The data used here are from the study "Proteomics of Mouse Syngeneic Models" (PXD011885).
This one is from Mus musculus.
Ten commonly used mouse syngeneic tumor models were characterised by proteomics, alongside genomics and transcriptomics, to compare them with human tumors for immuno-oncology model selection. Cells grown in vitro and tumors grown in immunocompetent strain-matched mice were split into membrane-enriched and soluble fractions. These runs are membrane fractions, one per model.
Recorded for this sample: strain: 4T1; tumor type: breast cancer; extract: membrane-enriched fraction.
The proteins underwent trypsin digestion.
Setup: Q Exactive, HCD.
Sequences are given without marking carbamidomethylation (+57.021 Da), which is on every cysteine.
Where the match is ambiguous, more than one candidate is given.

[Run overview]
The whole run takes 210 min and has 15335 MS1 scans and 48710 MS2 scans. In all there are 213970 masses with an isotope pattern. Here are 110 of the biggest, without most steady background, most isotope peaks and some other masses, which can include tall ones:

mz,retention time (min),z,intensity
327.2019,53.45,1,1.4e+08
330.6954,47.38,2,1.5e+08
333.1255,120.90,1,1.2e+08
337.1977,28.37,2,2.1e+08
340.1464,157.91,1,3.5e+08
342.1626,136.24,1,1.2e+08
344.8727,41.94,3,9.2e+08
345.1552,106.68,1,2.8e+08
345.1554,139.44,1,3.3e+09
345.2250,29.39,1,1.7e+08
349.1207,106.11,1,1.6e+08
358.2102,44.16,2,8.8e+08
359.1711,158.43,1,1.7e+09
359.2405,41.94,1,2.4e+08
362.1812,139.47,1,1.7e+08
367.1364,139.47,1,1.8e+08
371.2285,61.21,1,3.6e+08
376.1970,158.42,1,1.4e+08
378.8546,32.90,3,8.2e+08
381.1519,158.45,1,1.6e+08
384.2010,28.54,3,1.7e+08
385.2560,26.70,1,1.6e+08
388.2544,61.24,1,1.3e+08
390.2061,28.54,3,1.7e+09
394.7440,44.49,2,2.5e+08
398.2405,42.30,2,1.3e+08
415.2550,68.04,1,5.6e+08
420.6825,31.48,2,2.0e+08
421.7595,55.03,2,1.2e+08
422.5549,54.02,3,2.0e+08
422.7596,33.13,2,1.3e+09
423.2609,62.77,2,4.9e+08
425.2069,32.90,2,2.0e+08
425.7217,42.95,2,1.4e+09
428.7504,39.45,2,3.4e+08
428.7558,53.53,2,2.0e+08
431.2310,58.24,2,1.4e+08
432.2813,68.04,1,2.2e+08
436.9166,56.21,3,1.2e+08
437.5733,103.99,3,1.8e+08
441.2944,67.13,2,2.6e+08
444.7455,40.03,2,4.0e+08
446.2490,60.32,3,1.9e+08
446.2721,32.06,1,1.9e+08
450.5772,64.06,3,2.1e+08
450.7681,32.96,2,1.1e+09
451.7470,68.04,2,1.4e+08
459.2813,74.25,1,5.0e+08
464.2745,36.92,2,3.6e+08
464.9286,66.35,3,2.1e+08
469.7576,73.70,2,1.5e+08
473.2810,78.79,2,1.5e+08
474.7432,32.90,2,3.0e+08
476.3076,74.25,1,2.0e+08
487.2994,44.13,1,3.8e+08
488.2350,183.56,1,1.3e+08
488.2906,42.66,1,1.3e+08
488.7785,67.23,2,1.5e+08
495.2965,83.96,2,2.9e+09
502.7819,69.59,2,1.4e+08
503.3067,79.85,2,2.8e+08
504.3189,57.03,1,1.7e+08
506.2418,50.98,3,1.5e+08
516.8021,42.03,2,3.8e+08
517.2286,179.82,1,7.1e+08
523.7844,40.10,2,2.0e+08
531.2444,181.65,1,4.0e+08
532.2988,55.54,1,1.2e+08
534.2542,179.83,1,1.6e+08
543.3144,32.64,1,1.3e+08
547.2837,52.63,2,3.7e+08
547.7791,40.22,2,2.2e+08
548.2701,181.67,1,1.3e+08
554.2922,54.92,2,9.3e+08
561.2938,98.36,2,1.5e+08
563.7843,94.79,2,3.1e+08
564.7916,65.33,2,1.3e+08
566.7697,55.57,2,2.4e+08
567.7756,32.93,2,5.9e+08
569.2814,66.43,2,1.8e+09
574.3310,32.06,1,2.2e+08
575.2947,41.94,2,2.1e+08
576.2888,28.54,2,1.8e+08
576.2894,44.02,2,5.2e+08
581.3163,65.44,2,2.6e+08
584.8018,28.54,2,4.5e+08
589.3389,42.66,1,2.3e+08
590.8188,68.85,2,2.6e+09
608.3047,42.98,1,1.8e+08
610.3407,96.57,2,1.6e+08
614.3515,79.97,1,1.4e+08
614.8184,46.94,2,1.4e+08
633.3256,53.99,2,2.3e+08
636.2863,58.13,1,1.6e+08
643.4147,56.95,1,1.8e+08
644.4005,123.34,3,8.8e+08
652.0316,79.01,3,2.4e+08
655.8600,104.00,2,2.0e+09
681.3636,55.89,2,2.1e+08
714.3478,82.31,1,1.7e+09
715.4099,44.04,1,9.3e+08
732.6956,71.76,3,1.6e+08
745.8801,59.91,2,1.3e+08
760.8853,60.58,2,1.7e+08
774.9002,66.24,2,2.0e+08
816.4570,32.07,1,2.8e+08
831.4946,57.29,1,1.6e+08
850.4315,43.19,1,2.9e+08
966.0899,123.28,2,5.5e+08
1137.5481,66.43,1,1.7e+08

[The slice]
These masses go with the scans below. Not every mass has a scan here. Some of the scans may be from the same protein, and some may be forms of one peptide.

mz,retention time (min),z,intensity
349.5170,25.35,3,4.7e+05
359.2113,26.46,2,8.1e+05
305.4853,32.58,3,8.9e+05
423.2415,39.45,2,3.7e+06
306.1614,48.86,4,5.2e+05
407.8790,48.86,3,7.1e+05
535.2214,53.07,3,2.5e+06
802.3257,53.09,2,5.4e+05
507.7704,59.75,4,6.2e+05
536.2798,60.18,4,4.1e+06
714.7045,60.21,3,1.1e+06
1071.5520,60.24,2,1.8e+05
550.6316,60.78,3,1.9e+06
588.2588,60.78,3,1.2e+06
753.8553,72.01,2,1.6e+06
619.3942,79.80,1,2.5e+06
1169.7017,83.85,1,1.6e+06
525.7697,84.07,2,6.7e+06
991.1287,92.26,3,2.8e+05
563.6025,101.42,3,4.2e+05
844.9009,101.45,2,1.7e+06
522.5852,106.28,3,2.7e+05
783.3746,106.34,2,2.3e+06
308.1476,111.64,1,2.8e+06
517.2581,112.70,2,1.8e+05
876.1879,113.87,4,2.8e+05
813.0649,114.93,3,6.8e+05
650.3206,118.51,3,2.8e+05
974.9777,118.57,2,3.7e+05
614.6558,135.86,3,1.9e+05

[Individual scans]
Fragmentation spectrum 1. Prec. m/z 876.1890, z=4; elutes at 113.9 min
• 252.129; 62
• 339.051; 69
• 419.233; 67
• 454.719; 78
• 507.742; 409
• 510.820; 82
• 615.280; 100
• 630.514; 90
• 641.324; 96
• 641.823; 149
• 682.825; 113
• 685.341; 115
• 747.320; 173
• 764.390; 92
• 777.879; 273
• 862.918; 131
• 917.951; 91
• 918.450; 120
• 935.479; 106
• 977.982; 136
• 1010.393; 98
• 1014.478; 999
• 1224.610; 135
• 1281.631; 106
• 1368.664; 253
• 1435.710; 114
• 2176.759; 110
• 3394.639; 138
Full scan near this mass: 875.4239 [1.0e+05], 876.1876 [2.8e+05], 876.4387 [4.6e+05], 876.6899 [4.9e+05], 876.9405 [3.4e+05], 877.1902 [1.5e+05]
Matched peaks: 1014.48 [y9], 507.74 [y9(2+)], 777.88 [y14(2+)], 1368.66 [y13], 747.32 [y6], 641.82 [y12(2+) M+1], 1224.61 [y11], 862.92 [y16(2+)], 918.45 [y17-NH3(2+)], 1435.71 [y28-NH3(2+)], 1281.63 [y12], 615.28 [b7], 641.32 [y12(2+)], 917.95 [y17-H2O(2+)]
Shortlist: {"ASEGQAAGPPIAGQEALTQGLWSGPLPGLTSHCSR": "low"}

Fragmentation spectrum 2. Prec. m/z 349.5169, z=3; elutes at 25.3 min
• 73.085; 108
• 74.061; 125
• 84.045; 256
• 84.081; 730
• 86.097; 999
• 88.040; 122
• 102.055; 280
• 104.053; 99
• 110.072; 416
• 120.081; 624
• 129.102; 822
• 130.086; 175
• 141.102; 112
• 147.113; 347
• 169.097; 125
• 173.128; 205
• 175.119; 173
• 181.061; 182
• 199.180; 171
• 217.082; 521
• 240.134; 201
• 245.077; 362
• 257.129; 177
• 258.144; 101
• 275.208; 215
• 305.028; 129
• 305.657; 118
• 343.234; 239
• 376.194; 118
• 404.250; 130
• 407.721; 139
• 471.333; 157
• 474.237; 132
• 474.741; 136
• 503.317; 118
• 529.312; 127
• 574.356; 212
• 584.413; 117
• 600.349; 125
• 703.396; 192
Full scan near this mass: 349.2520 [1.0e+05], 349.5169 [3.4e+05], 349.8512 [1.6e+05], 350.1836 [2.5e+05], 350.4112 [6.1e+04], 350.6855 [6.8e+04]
Matched peaks: 129.10 [y1-H2O], 84.08 [immonium K-NH3], 147.11 [y1], 102.06 [immonium E], 84.05 [immonium E-H2O], 275.21 [y2], 574.36 [y5], 703.40 [y6], 130.09 [y1-NH3], 407.72 [y7-H2O(2+)], 474.74 [y8(2+) M+1], 474.24 [y8(2+)], 404.25 [y3], 74.06 [y1(2+)], 88.04 [immonium D], 503.32 [y4]
Shortlist: {"VDEEAVEKK": "high"}

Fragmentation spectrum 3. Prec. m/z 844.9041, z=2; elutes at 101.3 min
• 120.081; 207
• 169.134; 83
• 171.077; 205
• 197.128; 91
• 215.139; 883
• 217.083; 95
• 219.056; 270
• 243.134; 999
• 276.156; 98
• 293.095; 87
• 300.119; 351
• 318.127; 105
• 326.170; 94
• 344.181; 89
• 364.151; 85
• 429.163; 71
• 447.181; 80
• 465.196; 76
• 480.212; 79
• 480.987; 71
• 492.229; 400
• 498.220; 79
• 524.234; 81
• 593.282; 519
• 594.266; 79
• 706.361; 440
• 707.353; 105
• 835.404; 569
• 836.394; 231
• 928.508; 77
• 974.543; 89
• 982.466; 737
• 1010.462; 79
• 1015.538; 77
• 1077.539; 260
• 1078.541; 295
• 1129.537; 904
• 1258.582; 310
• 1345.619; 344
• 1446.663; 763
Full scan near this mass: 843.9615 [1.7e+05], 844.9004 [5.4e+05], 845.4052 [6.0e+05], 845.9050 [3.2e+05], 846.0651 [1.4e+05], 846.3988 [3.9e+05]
Matched peaks: 243.13 [b2], 1129.54 [y9], 215.14 [a2], 1446.66 [y12], 982.47 [y8], 835.40 [y7], 593.28 [y5], 706.36 [y6], 492.23 [y4], 300.12 [internal-ETS-H2O], 1345.62 [y11], 1258.58 [y10], 836.39 [parent-NH3(2+)], 120.08 [immonium F], 318.13 [internal-ETS], 276.16 [y2], 217.08 [internal-SE], 326.17 [b3-H2O], 344.18 [b3], 364.15 [internal-SEF], 465.20 [internal-TSEF]
Shortlist: {"LETSEFFELTSEEK": "high"}

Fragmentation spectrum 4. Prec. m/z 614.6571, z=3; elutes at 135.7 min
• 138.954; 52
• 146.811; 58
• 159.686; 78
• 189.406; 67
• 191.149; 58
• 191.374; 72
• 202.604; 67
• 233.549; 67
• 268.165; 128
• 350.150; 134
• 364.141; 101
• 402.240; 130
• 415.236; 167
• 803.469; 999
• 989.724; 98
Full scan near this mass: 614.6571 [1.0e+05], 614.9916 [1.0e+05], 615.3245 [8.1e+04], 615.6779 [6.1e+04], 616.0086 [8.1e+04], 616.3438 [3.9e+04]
Matched peaks: 803.47 [y7], 415.24 [internal-PGLF], 350.15 [b2], 402.24 [y7(2+)], 268.17 [internal-PGL]
Shortlist: {"YWLFSNEVPGLFIEK": "low"}

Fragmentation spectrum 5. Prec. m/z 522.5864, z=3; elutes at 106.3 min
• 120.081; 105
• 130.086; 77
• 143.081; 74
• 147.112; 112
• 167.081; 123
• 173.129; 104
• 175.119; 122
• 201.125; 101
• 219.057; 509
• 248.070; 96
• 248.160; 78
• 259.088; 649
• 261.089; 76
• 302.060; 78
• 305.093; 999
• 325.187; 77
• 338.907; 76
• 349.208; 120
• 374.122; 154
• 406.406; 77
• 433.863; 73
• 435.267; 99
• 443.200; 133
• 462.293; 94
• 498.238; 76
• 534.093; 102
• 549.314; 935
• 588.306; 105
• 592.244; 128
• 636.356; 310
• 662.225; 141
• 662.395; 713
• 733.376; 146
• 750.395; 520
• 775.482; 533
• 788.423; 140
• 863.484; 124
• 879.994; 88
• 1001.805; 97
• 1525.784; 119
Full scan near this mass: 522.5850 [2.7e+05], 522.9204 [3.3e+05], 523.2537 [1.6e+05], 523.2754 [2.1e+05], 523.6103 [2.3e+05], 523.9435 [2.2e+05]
Matched peaks: 549.31 [y4], 662.40 [y5], 775.48 [y6], 662.23 [b6], 175.12 [y1], 120.08 [immonium F], 435.27 [y3], 248.07 [b2]
Shortlist: {"SCDGNQELLNFLR": "high"}
Probable co-eluting peptide: EMMLSIINSSITTK (3+, m/z 523.28): 147.11 [y1], 248.16 [y2], 261.09 [b2], 349.21 [y3], 462.29 [y4], 592.24 [b5], 636.36 [y6], 750.40 [y7], 863.48 [y8]

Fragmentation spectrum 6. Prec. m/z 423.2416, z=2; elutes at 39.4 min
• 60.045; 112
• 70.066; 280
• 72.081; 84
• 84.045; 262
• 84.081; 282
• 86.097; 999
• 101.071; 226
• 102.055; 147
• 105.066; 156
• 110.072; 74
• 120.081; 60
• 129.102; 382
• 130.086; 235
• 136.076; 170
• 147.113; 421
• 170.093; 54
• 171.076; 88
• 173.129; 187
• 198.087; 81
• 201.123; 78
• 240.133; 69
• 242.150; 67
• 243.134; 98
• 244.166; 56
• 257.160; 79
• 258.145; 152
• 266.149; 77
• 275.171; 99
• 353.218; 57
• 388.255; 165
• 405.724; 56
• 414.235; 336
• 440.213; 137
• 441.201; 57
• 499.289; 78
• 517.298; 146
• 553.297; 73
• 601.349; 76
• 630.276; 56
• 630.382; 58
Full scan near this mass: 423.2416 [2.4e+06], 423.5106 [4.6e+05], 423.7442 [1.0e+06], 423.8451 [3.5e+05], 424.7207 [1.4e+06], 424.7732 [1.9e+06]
Matched peaks: 86.10 [immonium L/I], 147.11 [y1], 129.10 [y1-H2O], 414.24 [parent-H2O(2+)], 84.08 [immonium K-NH3], 84.05 [immonium E-H2O], 130.09 [y1-NH3], 101.07 [a1], 173.13 [internal-SL-CO], 388.26 [y3], 258.15 [y2-NH3], 102.06 [immonium E], 517.30 [y4], 440.21 [b4-H2O], 60.05 [immonium S], 275.17 [y2], 243.13 [internal-LE], 198.09 [b2-H2O], 257.16 [y2-H2O], 201.12 [internal-SL], 499.29 [y4-H2O], 553.30 [b5-H2O], 242.15 [internal-LQ], 630.38 [y5], 441.20 [b4-NH3]
Shortlist: {"QSLELQK": "high"}

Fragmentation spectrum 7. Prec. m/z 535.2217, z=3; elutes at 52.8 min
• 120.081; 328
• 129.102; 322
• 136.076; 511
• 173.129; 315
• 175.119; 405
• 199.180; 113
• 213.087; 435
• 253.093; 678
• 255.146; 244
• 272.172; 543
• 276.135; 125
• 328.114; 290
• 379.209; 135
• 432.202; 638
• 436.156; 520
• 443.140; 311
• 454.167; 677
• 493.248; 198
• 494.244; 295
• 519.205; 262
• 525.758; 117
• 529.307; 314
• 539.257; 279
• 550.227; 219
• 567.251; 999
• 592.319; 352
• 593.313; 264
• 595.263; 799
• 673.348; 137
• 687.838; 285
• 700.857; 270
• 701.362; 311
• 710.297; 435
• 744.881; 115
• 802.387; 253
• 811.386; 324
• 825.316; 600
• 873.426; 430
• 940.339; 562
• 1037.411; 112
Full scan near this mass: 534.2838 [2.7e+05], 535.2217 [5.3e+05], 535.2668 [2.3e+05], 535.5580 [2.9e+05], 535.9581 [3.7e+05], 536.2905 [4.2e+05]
Matched peaks: 567.25 [b5], 595.26 [y4], 253.09 [b2], 454.17 [b4], 432.20 [y3], 825.32 [y6], 940.34 [y7], 272.17 [y2], 436.16 [b4-H2O], 136.08 [immonium Y], 213.09 [internal-PD], 710.30 [y5], 175.12 [y1], 443.14 [internal-PDDD], 328.11 [internal-PDD], 539.26 [a5], 519.21 [y8(2+)], 255.15 [y2-NH3], 550.23 [b5-NH3], 1037.41 [y8]
Shortlist: {"DHSNLPDDDYCPR": "high"}

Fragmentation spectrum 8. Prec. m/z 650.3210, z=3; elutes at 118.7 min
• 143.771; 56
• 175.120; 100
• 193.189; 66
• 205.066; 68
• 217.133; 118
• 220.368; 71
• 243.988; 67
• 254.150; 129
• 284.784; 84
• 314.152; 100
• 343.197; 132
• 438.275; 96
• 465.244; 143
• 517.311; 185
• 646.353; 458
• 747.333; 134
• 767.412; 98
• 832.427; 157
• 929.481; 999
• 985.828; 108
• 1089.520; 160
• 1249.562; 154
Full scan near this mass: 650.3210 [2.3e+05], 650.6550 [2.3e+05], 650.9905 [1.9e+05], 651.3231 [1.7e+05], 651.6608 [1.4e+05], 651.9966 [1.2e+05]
Matched peaks: 929.48 [y7], 646.35 [y5], 517.31 [y4], 1089.52 [y8], 832.43 [y6], 1249.56 [y9], 465.24 [y7(2+)], 747.33 [y11(2+)], 343.20 [internal-QLT], 254.15 [b3-H2O], 175.12 [y1], 438.28 [b5-H2O]
Shortlist: {"LGTLAPFCCPWEQLTR": "high"}

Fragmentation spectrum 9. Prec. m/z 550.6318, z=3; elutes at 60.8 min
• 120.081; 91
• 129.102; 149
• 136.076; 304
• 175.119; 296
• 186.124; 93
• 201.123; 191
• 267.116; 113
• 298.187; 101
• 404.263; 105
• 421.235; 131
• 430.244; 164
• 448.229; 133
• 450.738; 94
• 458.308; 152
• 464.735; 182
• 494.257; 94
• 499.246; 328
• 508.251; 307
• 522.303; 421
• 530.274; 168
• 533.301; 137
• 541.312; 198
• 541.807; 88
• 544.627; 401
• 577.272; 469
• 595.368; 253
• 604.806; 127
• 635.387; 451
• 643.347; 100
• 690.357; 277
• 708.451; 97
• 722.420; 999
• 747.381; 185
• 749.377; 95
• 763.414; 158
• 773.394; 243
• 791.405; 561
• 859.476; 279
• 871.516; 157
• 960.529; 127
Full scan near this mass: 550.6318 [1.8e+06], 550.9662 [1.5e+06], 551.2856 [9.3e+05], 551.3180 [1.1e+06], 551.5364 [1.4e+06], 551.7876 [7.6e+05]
Matched peaks: 722.42 [y6], 791.41 [b6], 577.27 [b4], 635.39 [y5], 522.30 [y4], 544.63 [parent-H2O(3+)], 499.25 [b8-H2O(2+)], 508.25 [b8(2+)], 136.08 [immonium Y], 175.12 [y1], 859.48 [y7], 690.36 [b5], 773.39 [b6-H2O], 201.12 [internal-SI], 464.74 [b7(2+)], 430.24 [y7(2+)], 763.41 [a6], 448.23 [b3], 421.24 [y7-H2O(2+)], 960.53 [y8]
Shortlist: {"RYQEITHSIYLAR": "high"}

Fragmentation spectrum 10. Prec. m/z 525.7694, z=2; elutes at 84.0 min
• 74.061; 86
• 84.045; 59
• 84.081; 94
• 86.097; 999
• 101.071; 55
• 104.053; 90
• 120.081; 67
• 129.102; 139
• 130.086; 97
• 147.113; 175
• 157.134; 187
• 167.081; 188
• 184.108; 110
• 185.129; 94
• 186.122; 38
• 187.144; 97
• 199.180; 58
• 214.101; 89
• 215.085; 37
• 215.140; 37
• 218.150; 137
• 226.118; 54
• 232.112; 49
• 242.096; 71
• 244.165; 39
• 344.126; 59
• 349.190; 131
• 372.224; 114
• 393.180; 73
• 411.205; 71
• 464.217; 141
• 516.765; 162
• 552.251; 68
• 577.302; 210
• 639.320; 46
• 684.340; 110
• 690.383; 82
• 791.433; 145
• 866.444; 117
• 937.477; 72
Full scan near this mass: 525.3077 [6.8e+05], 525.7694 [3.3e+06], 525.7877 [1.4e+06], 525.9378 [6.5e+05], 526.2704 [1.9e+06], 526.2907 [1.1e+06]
Matched peaks: 86.10 [immonium L/I], 577.30 [y5], 147.11 [y1], 516.77 [parent-H2O(2+)], 791.43 [y7], 464.22 [y4], 129.10 [y1-H2O], 218.15 [y2], 349.19 [y3], 684.34 [b6-H2O], 187.14 [internal-TL-CO], 130.09 [y1-NH3], 84.08 [immonium K-NH3], 104.05 [immonium M], 74.06 [immonium T], 690.38 [y6], 242.10 [b2-H2O], 84.05 [immonium Q-NH3], 344.13 [b3-NH3], 101.07 [a1], 232.11 [a2], 215.14 [internal-TL]
Shortlist: {"QMTLLDMAK": "high"}

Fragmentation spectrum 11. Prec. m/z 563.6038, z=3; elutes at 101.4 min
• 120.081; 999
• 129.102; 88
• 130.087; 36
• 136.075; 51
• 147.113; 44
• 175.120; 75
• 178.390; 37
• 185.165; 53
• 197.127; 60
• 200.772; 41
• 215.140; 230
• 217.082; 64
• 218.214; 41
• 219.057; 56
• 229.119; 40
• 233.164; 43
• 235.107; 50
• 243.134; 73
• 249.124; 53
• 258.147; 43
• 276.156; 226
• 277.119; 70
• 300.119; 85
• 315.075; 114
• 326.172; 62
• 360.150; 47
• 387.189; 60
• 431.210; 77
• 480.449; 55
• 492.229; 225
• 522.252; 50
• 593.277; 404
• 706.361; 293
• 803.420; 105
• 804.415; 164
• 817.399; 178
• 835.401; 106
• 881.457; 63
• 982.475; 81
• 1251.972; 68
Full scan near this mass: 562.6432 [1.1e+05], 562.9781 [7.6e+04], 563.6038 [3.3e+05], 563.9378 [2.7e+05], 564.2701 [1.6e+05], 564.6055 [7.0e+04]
The same neutral mass as scan 3, at another charge and at about the same time. Recurring here: that scan's b2, y2, y4, y5, y6, y7 and y8.
Matched peaks: 120.08 [immonium F], 593.28 [y5], 706.36 [y6], 215.14 [a2], 276.16 [y2], 492.23 [y4], 817.40 [y7-H2O], 835.40 [y7], 129.10 [y1-H2O], 982.48 [y8], 431.21 [b4], 243.13 [b2], 277.12 [internal-EF], 217.08 [internal-SE], 326.17 [b3-H2O], 387.19 [y3-H2O], 249.12 [internal-EF-CO], 147.11 [y1], 258.15 [y2-H2O], 130.09 [y1-NH3]
Shortlist: {"LETSEFFELTSEEK": "high"}

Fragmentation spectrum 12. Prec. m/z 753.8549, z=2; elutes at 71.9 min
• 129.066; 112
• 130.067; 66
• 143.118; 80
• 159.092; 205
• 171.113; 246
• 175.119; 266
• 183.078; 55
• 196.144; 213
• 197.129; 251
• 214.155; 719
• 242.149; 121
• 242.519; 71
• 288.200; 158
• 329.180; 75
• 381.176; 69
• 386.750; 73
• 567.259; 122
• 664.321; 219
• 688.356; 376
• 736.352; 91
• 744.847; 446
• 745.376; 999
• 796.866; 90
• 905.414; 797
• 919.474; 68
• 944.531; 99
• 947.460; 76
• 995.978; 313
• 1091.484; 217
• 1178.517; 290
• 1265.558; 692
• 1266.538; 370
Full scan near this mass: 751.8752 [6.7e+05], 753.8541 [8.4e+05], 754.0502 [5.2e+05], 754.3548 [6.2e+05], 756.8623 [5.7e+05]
Matched peaks: 745.38 [y7], 905.41 [y8], 214.16 [a2], 1265.56 [y11], 744.85 [parent-H2O(2+)], 688.36 [y6], 1178.52 [y10], 175.12 [y1], 1091.48 [y9], 159.09 [immonium W], 288.20 [y2], 242.15 [b2], 329.18 [b3]
Shortlist: {"QLSSWCGPSSEIR": "high"}

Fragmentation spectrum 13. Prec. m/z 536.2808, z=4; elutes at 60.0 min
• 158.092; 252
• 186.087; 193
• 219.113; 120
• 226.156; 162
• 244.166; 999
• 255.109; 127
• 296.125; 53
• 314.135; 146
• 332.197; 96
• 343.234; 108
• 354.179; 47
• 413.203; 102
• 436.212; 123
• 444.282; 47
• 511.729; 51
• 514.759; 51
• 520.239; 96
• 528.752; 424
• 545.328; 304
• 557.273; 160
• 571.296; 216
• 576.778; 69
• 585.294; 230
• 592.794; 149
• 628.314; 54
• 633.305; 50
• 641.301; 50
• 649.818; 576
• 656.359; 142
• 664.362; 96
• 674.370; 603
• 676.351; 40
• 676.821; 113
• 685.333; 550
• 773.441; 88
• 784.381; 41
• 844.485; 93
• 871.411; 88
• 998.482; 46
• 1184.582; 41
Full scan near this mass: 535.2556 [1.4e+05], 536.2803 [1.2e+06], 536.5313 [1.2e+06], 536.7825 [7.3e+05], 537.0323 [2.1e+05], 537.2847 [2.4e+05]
Matched peaks: 244.17 [y2], 674.37 [y6], 649.82 [b13(2+)], 685.33 [b14(2+)], 528.75 [b11(2+)], 545.33 [y5], 158.09 [a2], 585.29 [b12(2+)], 186.09 [b2], 226.16 [y2-H2O], 557.27 [b6], 656.36 [y13(2+)], 255.11 [b3-H2O], 676.82 [b14-NH3(2+)], 343.23 [y3], 520.24 [b11-NH3(2+)], 844.49 [y8], 773.44 [y7], 576.78 [b12-NH3(2+)], 641.30 [b13-NH3(2+)], 444.28 [y4], 354.18 [b4-H2O]
Shortlist: {"NASVNAHHGPALEAVETTVPK": "high"}

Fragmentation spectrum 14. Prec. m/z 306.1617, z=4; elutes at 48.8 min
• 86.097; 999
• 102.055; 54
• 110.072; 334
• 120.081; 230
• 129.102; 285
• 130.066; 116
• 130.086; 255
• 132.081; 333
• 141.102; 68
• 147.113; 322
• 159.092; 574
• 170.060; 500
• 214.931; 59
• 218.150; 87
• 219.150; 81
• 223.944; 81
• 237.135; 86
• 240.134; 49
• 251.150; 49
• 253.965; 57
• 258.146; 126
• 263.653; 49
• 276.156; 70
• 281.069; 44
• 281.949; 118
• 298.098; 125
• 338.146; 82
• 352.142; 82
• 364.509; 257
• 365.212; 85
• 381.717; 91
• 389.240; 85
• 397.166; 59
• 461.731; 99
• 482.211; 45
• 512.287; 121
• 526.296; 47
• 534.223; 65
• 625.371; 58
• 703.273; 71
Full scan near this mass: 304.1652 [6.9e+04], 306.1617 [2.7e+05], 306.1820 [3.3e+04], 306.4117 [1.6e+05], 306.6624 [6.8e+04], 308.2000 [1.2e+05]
Matched peaks: 86.10 [immonium L/I], 159.09 [immonium W], 110.07 [immonium H], 147.11 [y1], 129.10 [y1-H2O], 130.09 [y1-NH3], 258.15 [y2-H2O], 298.10 [internal-CH], 461.73 [y7(2+)], 381.72 [y6(2+)], 237.14 [internal-HV], 389.24 [y3], 276.16 [y2], 534.22 [internal-CHVH], 397.17 [internal-CHV], 625.37 [y5], 102.06 [immonium E], 251.15 [internal-HL], 263.65 [y4(2+)], 526.30 [y4]
Shortlist: {"LWCHVHLEK": "high"}

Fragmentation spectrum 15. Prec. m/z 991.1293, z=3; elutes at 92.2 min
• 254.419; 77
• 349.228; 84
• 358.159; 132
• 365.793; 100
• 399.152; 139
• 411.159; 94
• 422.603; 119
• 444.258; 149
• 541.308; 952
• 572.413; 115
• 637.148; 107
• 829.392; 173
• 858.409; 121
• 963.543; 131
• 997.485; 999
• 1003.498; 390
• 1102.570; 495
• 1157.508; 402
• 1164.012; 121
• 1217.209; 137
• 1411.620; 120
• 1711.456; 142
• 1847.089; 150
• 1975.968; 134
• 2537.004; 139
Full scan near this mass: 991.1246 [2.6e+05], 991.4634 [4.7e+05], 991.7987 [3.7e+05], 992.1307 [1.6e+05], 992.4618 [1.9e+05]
Matched peaks: 997.49 [y9], 541.31 [y5], 1102.57 [b9], 1157.51 [y10], 1003.50 [b8], 829.39 [y7], 444.26 [y4], 399.15 [internal-PDGE]
Shortlist: {"CLRPALYEVPDGEWQCPACQPPTAR": "fairly high"}

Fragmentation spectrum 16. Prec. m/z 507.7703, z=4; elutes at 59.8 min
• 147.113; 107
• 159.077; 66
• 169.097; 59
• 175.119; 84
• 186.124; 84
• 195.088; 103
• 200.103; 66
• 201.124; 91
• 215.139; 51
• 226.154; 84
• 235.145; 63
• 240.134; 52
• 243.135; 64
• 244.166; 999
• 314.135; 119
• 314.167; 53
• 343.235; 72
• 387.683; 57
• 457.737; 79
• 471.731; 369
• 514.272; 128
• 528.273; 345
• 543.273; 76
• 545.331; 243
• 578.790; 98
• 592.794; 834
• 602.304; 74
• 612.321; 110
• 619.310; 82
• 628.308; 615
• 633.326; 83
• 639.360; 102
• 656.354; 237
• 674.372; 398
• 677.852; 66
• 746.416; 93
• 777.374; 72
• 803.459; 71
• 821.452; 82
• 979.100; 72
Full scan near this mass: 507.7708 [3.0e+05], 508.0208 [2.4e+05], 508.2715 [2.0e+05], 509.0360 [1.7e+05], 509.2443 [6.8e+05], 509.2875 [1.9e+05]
Relative to scan 13, this peptide measures about 114.04 Da lighter. Shared peaks include that scan's y2, y3, y5, y6 and y13(2+). Moved by the same mass, divided by the ion's charge: that scan's b11(2+) to 471.73 (b10(2+) here), b12(2+) to 528.27 (b11(2+) here), b13(2+) to 592.79 (b12(2+) here), b14(2+) to 628.31 (b13(2+) here).
Matched peaks: 244.17 [y2], 592.79 [b12(2+)], 628.31 [b13(2+)], 674.37 [y6], 471.73 [b10(2+)], 528.27 [b11(2+)], 545.33 [y5], 656.35 [y13(2+)], 147.11 [y1], 195.09 [internal-HG], 201.12 [internal-TV], 226.15 [y2-H2O], 619.31 [b13-H2O(2+)], 343.24 [y3], 159.08 [b2], 677.85 [b14(2+)], 243.14 [internal-LE], 169.10 [internal-PA], 387.68 [b8(2+)], 240.13 [b3-H2O], 215.14 [internal-LE-CO]
Shortlist: {"ASVNAHHGPALEAVETTVPK": "high"}

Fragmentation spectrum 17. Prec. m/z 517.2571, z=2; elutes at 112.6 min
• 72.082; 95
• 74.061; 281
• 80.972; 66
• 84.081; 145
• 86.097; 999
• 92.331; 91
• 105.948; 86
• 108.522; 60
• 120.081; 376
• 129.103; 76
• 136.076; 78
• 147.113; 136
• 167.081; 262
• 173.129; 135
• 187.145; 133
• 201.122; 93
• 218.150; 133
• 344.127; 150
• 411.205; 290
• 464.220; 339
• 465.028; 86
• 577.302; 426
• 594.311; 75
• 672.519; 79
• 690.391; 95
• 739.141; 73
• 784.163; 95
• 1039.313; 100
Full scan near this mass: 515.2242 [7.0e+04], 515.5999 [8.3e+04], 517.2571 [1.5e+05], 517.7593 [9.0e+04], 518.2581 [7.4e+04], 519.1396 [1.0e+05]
Relative to scan 10, the neutral mass is about 17.02 Da lighter. Shared peaks include that scan's y1, y2, y4, y5 and y6.
Matched peaks: 86.10 [immonium L/I], 577.30 [y5], 464.22 [y4], 74.06 [immonium T], 344.13 [b3], 84.08 [immonium K-NH3], 147.11 [y1], 218.15 [y2], 690.39 [y6], 201.12 [y2-NH3], 129.10 [y1-H2O]
Shortlist: {"[Gln->pyro-Glu]-QMTLLDMAK": "high"}

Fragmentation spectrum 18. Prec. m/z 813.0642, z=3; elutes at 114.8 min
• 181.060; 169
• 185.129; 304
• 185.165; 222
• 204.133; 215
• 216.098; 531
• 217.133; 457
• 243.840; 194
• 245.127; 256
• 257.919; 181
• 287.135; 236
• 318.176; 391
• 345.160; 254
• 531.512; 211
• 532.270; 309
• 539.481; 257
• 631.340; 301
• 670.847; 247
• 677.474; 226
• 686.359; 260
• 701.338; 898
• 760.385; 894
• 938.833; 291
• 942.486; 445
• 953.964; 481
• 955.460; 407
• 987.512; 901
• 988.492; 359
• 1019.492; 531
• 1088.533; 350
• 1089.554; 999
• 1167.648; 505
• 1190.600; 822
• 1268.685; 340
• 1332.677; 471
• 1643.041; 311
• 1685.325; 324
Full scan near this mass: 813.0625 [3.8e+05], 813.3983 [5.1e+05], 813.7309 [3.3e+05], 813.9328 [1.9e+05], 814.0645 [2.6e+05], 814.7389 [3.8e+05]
Matched peaks: 1089.55 [y10], 701.34 [y6], 1190.60 [y11], 1019.49 [y19(2+)], 953.96 [y18(2+)], 942.49 [y9], 185.13 [b2], 204.13 [y2]
Shortlist: {"ALSQMCSIDAGLTFAAVHCLSGK": "fairly high"}

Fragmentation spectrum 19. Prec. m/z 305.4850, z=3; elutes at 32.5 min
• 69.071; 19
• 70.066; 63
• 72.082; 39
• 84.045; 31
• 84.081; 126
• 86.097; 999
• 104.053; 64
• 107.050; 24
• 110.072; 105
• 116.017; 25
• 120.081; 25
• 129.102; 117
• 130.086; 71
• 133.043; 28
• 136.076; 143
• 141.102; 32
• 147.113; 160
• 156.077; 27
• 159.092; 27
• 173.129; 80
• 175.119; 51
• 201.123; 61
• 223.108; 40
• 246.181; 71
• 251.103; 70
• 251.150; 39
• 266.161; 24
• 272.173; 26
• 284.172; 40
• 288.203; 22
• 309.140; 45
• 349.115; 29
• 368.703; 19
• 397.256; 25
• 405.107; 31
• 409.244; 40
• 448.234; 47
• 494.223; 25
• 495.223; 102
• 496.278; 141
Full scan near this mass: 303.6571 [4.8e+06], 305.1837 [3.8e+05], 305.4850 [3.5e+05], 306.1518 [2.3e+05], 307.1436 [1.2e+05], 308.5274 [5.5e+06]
Matched peaks: 86.10 [immonium L/I], 147.11 [y1], 84.08 [immonium K-NH3], 129.10 [y1-H2O], 110.07 [immonium H], 130.09 [y1-NH3], 284.17 [y2], 251.15 [internal-LH], 405.11 [b3], 84.05 [immonium E-H2O], 133.04 [a1], 397.26 [y3], 266.16 [y2-H2O], 368.70 [y6-H2O(2+)]
Shortlist: {"CEDILHK": "high"}

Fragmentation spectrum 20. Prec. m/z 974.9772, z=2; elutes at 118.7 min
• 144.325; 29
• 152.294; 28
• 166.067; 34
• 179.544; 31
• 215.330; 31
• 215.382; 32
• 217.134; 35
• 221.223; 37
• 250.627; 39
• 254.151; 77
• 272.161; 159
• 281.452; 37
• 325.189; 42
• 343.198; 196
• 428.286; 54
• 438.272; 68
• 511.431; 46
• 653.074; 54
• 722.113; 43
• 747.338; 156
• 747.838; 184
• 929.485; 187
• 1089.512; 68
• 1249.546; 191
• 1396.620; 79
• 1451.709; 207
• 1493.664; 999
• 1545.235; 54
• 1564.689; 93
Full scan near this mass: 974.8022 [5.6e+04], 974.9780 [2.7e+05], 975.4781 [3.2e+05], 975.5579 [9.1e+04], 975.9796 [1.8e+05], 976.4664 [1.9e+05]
The same neutral mass as scan 8, in a different charge state and at about the same time. The peaks in common include scan 8's y7, y8, y9 and y11(2+).
Matched peaks: 1493.66 [y11], 343.20 [internal-QLT], 1249.55 [y9], 929.49 [y7], 747.84 [y11(2+) M+1], 272.16 [b3], 747.34 [y11(2+)], 1564.69 [y12], 1396.62 [y10], 254.15 [b3-H2O], 438.27 [b5-H2O], 1089.51 [y8], 325.19 [internal-QLT-H2O]
Shortlist: {"LGTLAPFCCPWEQLTR": "fairly high"}

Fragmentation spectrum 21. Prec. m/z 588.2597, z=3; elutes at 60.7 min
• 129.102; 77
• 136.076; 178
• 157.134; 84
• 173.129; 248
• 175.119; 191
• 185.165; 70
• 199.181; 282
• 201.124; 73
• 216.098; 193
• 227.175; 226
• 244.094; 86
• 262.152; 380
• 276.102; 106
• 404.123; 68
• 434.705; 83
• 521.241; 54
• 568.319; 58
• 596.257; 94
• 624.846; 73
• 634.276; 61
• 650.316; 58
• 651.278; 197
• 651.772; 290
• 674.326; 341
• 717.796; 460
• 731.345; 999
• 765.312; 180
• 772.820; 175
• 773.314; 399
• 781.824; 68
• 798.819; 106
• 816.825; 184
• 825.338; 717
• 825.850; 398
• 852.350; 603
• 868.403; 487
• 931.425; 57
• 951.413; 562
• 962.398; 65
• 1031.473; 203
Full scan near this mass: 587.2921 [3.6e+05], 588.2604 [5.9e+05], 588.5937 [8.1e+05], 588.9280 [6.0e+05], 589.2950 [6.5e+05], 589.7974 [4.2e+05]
Matched peaks: 731.35 [y6], 825.34 [y13(2+)], 868.40 [y7], 717.80 [y11(2+)], 773.31 [y12-NH3(2+)], 262.15 [y2], 674.33 [y5], 651.77 [y10-NH3(2+)], 173.13 [a2], 1031.47 [y8], 651.28 [y10-H2O(2+)], 216.10 [internal-SQ], 175.12 [y1], 816.83 [y13-NH3(2+)], 136.08 [immonium Y], 772.82 [y12-H2O(2+)], 596.26 [y9(2+)], 244.09 [internal-QD], 434.71 [y7(2+)], 201.12 [b2], 404.12 [internal-DQC], 781.82 [y12(2+)]
Shortlist: {"LSQDQCYHGPWESR": "high"}

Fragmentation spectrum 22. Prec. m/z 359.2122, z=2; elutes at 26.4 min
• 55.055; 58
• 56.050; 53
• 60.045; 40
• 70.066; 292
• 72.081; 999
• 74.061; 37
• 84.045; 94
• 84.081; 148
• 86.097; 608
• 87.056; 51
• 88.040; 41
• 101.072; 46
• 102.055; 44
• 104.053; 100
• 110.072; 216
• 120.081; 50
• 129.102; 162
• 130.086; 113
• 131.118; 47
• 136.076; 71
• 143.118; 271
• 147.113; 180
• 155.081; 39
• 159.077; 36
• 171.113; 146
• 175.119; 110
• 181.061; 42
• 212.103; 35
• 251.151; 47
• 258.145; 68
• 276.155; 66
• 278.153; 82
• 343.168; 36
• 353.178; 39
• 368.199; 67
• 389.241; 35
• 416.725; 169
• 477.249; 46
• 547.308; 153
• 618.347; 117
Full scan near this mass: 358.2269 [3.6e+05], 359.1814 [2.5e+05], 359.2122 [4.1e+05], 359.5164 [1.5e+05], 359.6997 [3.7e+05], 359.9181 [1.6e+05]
Matched peaks: 72.08 [immonium V], 86.10 [immonium L/I], 143.12 [a2], 147.11 [y1], 129.10 [y1-H2O], 547.31 [y5], 84.08 [immonium K-NH3], 171.11 [b2], 618.35 [y6], 130.09 [y1-NH3], 84.05 [immonium E-H2O], 258.15 [b3], 276.16 [y2], 102.06 [immonium E], 60.05 [immonium S], 159.08 [internal-AS], 389.24 [y3]
Shortlist: {"VASALEK": "high"}

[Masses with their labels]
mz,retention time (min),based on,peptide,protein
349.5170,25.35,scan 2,VDEEAVEKK,Baz1b
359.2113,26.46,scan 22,VASALEK,Baz1b
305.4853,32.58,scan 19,CEDILHK,Baz1b
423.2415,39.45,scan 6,QSLELQK,Baz1b
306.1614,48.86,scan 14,LWCHVHLEK,Baz1b
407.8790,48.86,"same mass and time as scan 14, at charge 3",LWCHVHLEK,Baz1b
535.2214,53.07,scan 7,DHSNLPDDDYCPR,Baz1b
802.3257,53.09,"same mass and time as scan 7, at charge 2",DHSNLPDDDYCPR,Baz1b
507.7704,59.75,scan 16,ASVNAHHGPALEAVETTVPK,Baz1b
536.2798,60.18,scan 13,NASVNAHHGPALEAVETTVPK,Baz1b
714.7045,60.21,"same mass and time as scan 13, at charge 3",NASVNAHHGPALEAVETTVPK,Baz1b
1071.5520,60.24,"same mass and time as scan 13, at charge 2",NASVNAHHGPALEAVETTVPK,Baz1b
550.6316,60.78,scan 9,RYQEITHSIYLAR,Baz1b
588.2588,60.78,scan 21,LSQDQCYHGPWESR,Pop1
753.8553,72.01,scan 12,QLSSWCGPSSEIR,Pop1
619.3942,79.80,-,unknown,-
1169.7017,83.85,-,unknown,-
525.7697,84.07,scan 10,QMTLLDMAK,Baz1b
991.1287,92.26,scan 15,CLRPALYEVPDGEWQCPACQPPTAR,Baz1b
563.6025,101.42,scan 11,LETSEFFELTSEEK,Baz1b
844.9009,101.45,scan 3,LETSEFFELTSEEK,Baz1b
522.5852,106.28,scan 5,SCDGNQELLNFLR,Baz1b
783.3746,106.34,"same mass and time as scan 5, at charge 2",SCDGNQELLNFLR,Baz1b
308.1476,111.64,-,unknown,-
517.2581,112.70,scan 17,[Gln->pyro-Glu]-QMTLLDMAK,Baz1b
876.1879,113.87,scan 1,ASEGQAAGPPIAGQEALTQGLWSGPLPGLTSHCSR (uncertain),"Pop1, if the peptide is right"
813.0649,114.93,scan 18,ALSQMCSIDAGLTFAAVHCLSGK,Pop1
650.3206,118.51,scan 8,LGTLAPFCCPWEQLTR,Pop1
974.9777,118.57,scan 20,LGTLAPFCCPWEQLTR,Pop1
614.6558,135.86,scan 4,YWLFSNEVPGLFIEK (uncertain),"Baz1b, if the peptide is right"

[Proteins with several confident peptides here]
- Scans 2, 3, 5, 6, 7, 9, 10, 11, 13, 14, 15, 16, 17, 19 and 22: 13 peptides of Tyrosine-protein kinase BAZ1B (Baz1b, Q9Z277). These scans cover residues 143-151, 336-344, 438-446, 733-746, 944-956, 965-985, 1024-1036, 1044-1056, 1145-1151, 1213-1237 and 1337-1350 of its 1479 residues. Scan 4 may belong here too.
- Scans 8, 12, 18, 20 and 21: 4 peptides of Processing of 1, ribonuclease P/MRP family, (S. cerevisiae) (Pop1, Q8K205). These scans cover residues 265-287, 728-743, 839-851 and 907-920 of its 1045 residues. Scan 1 may belong here too.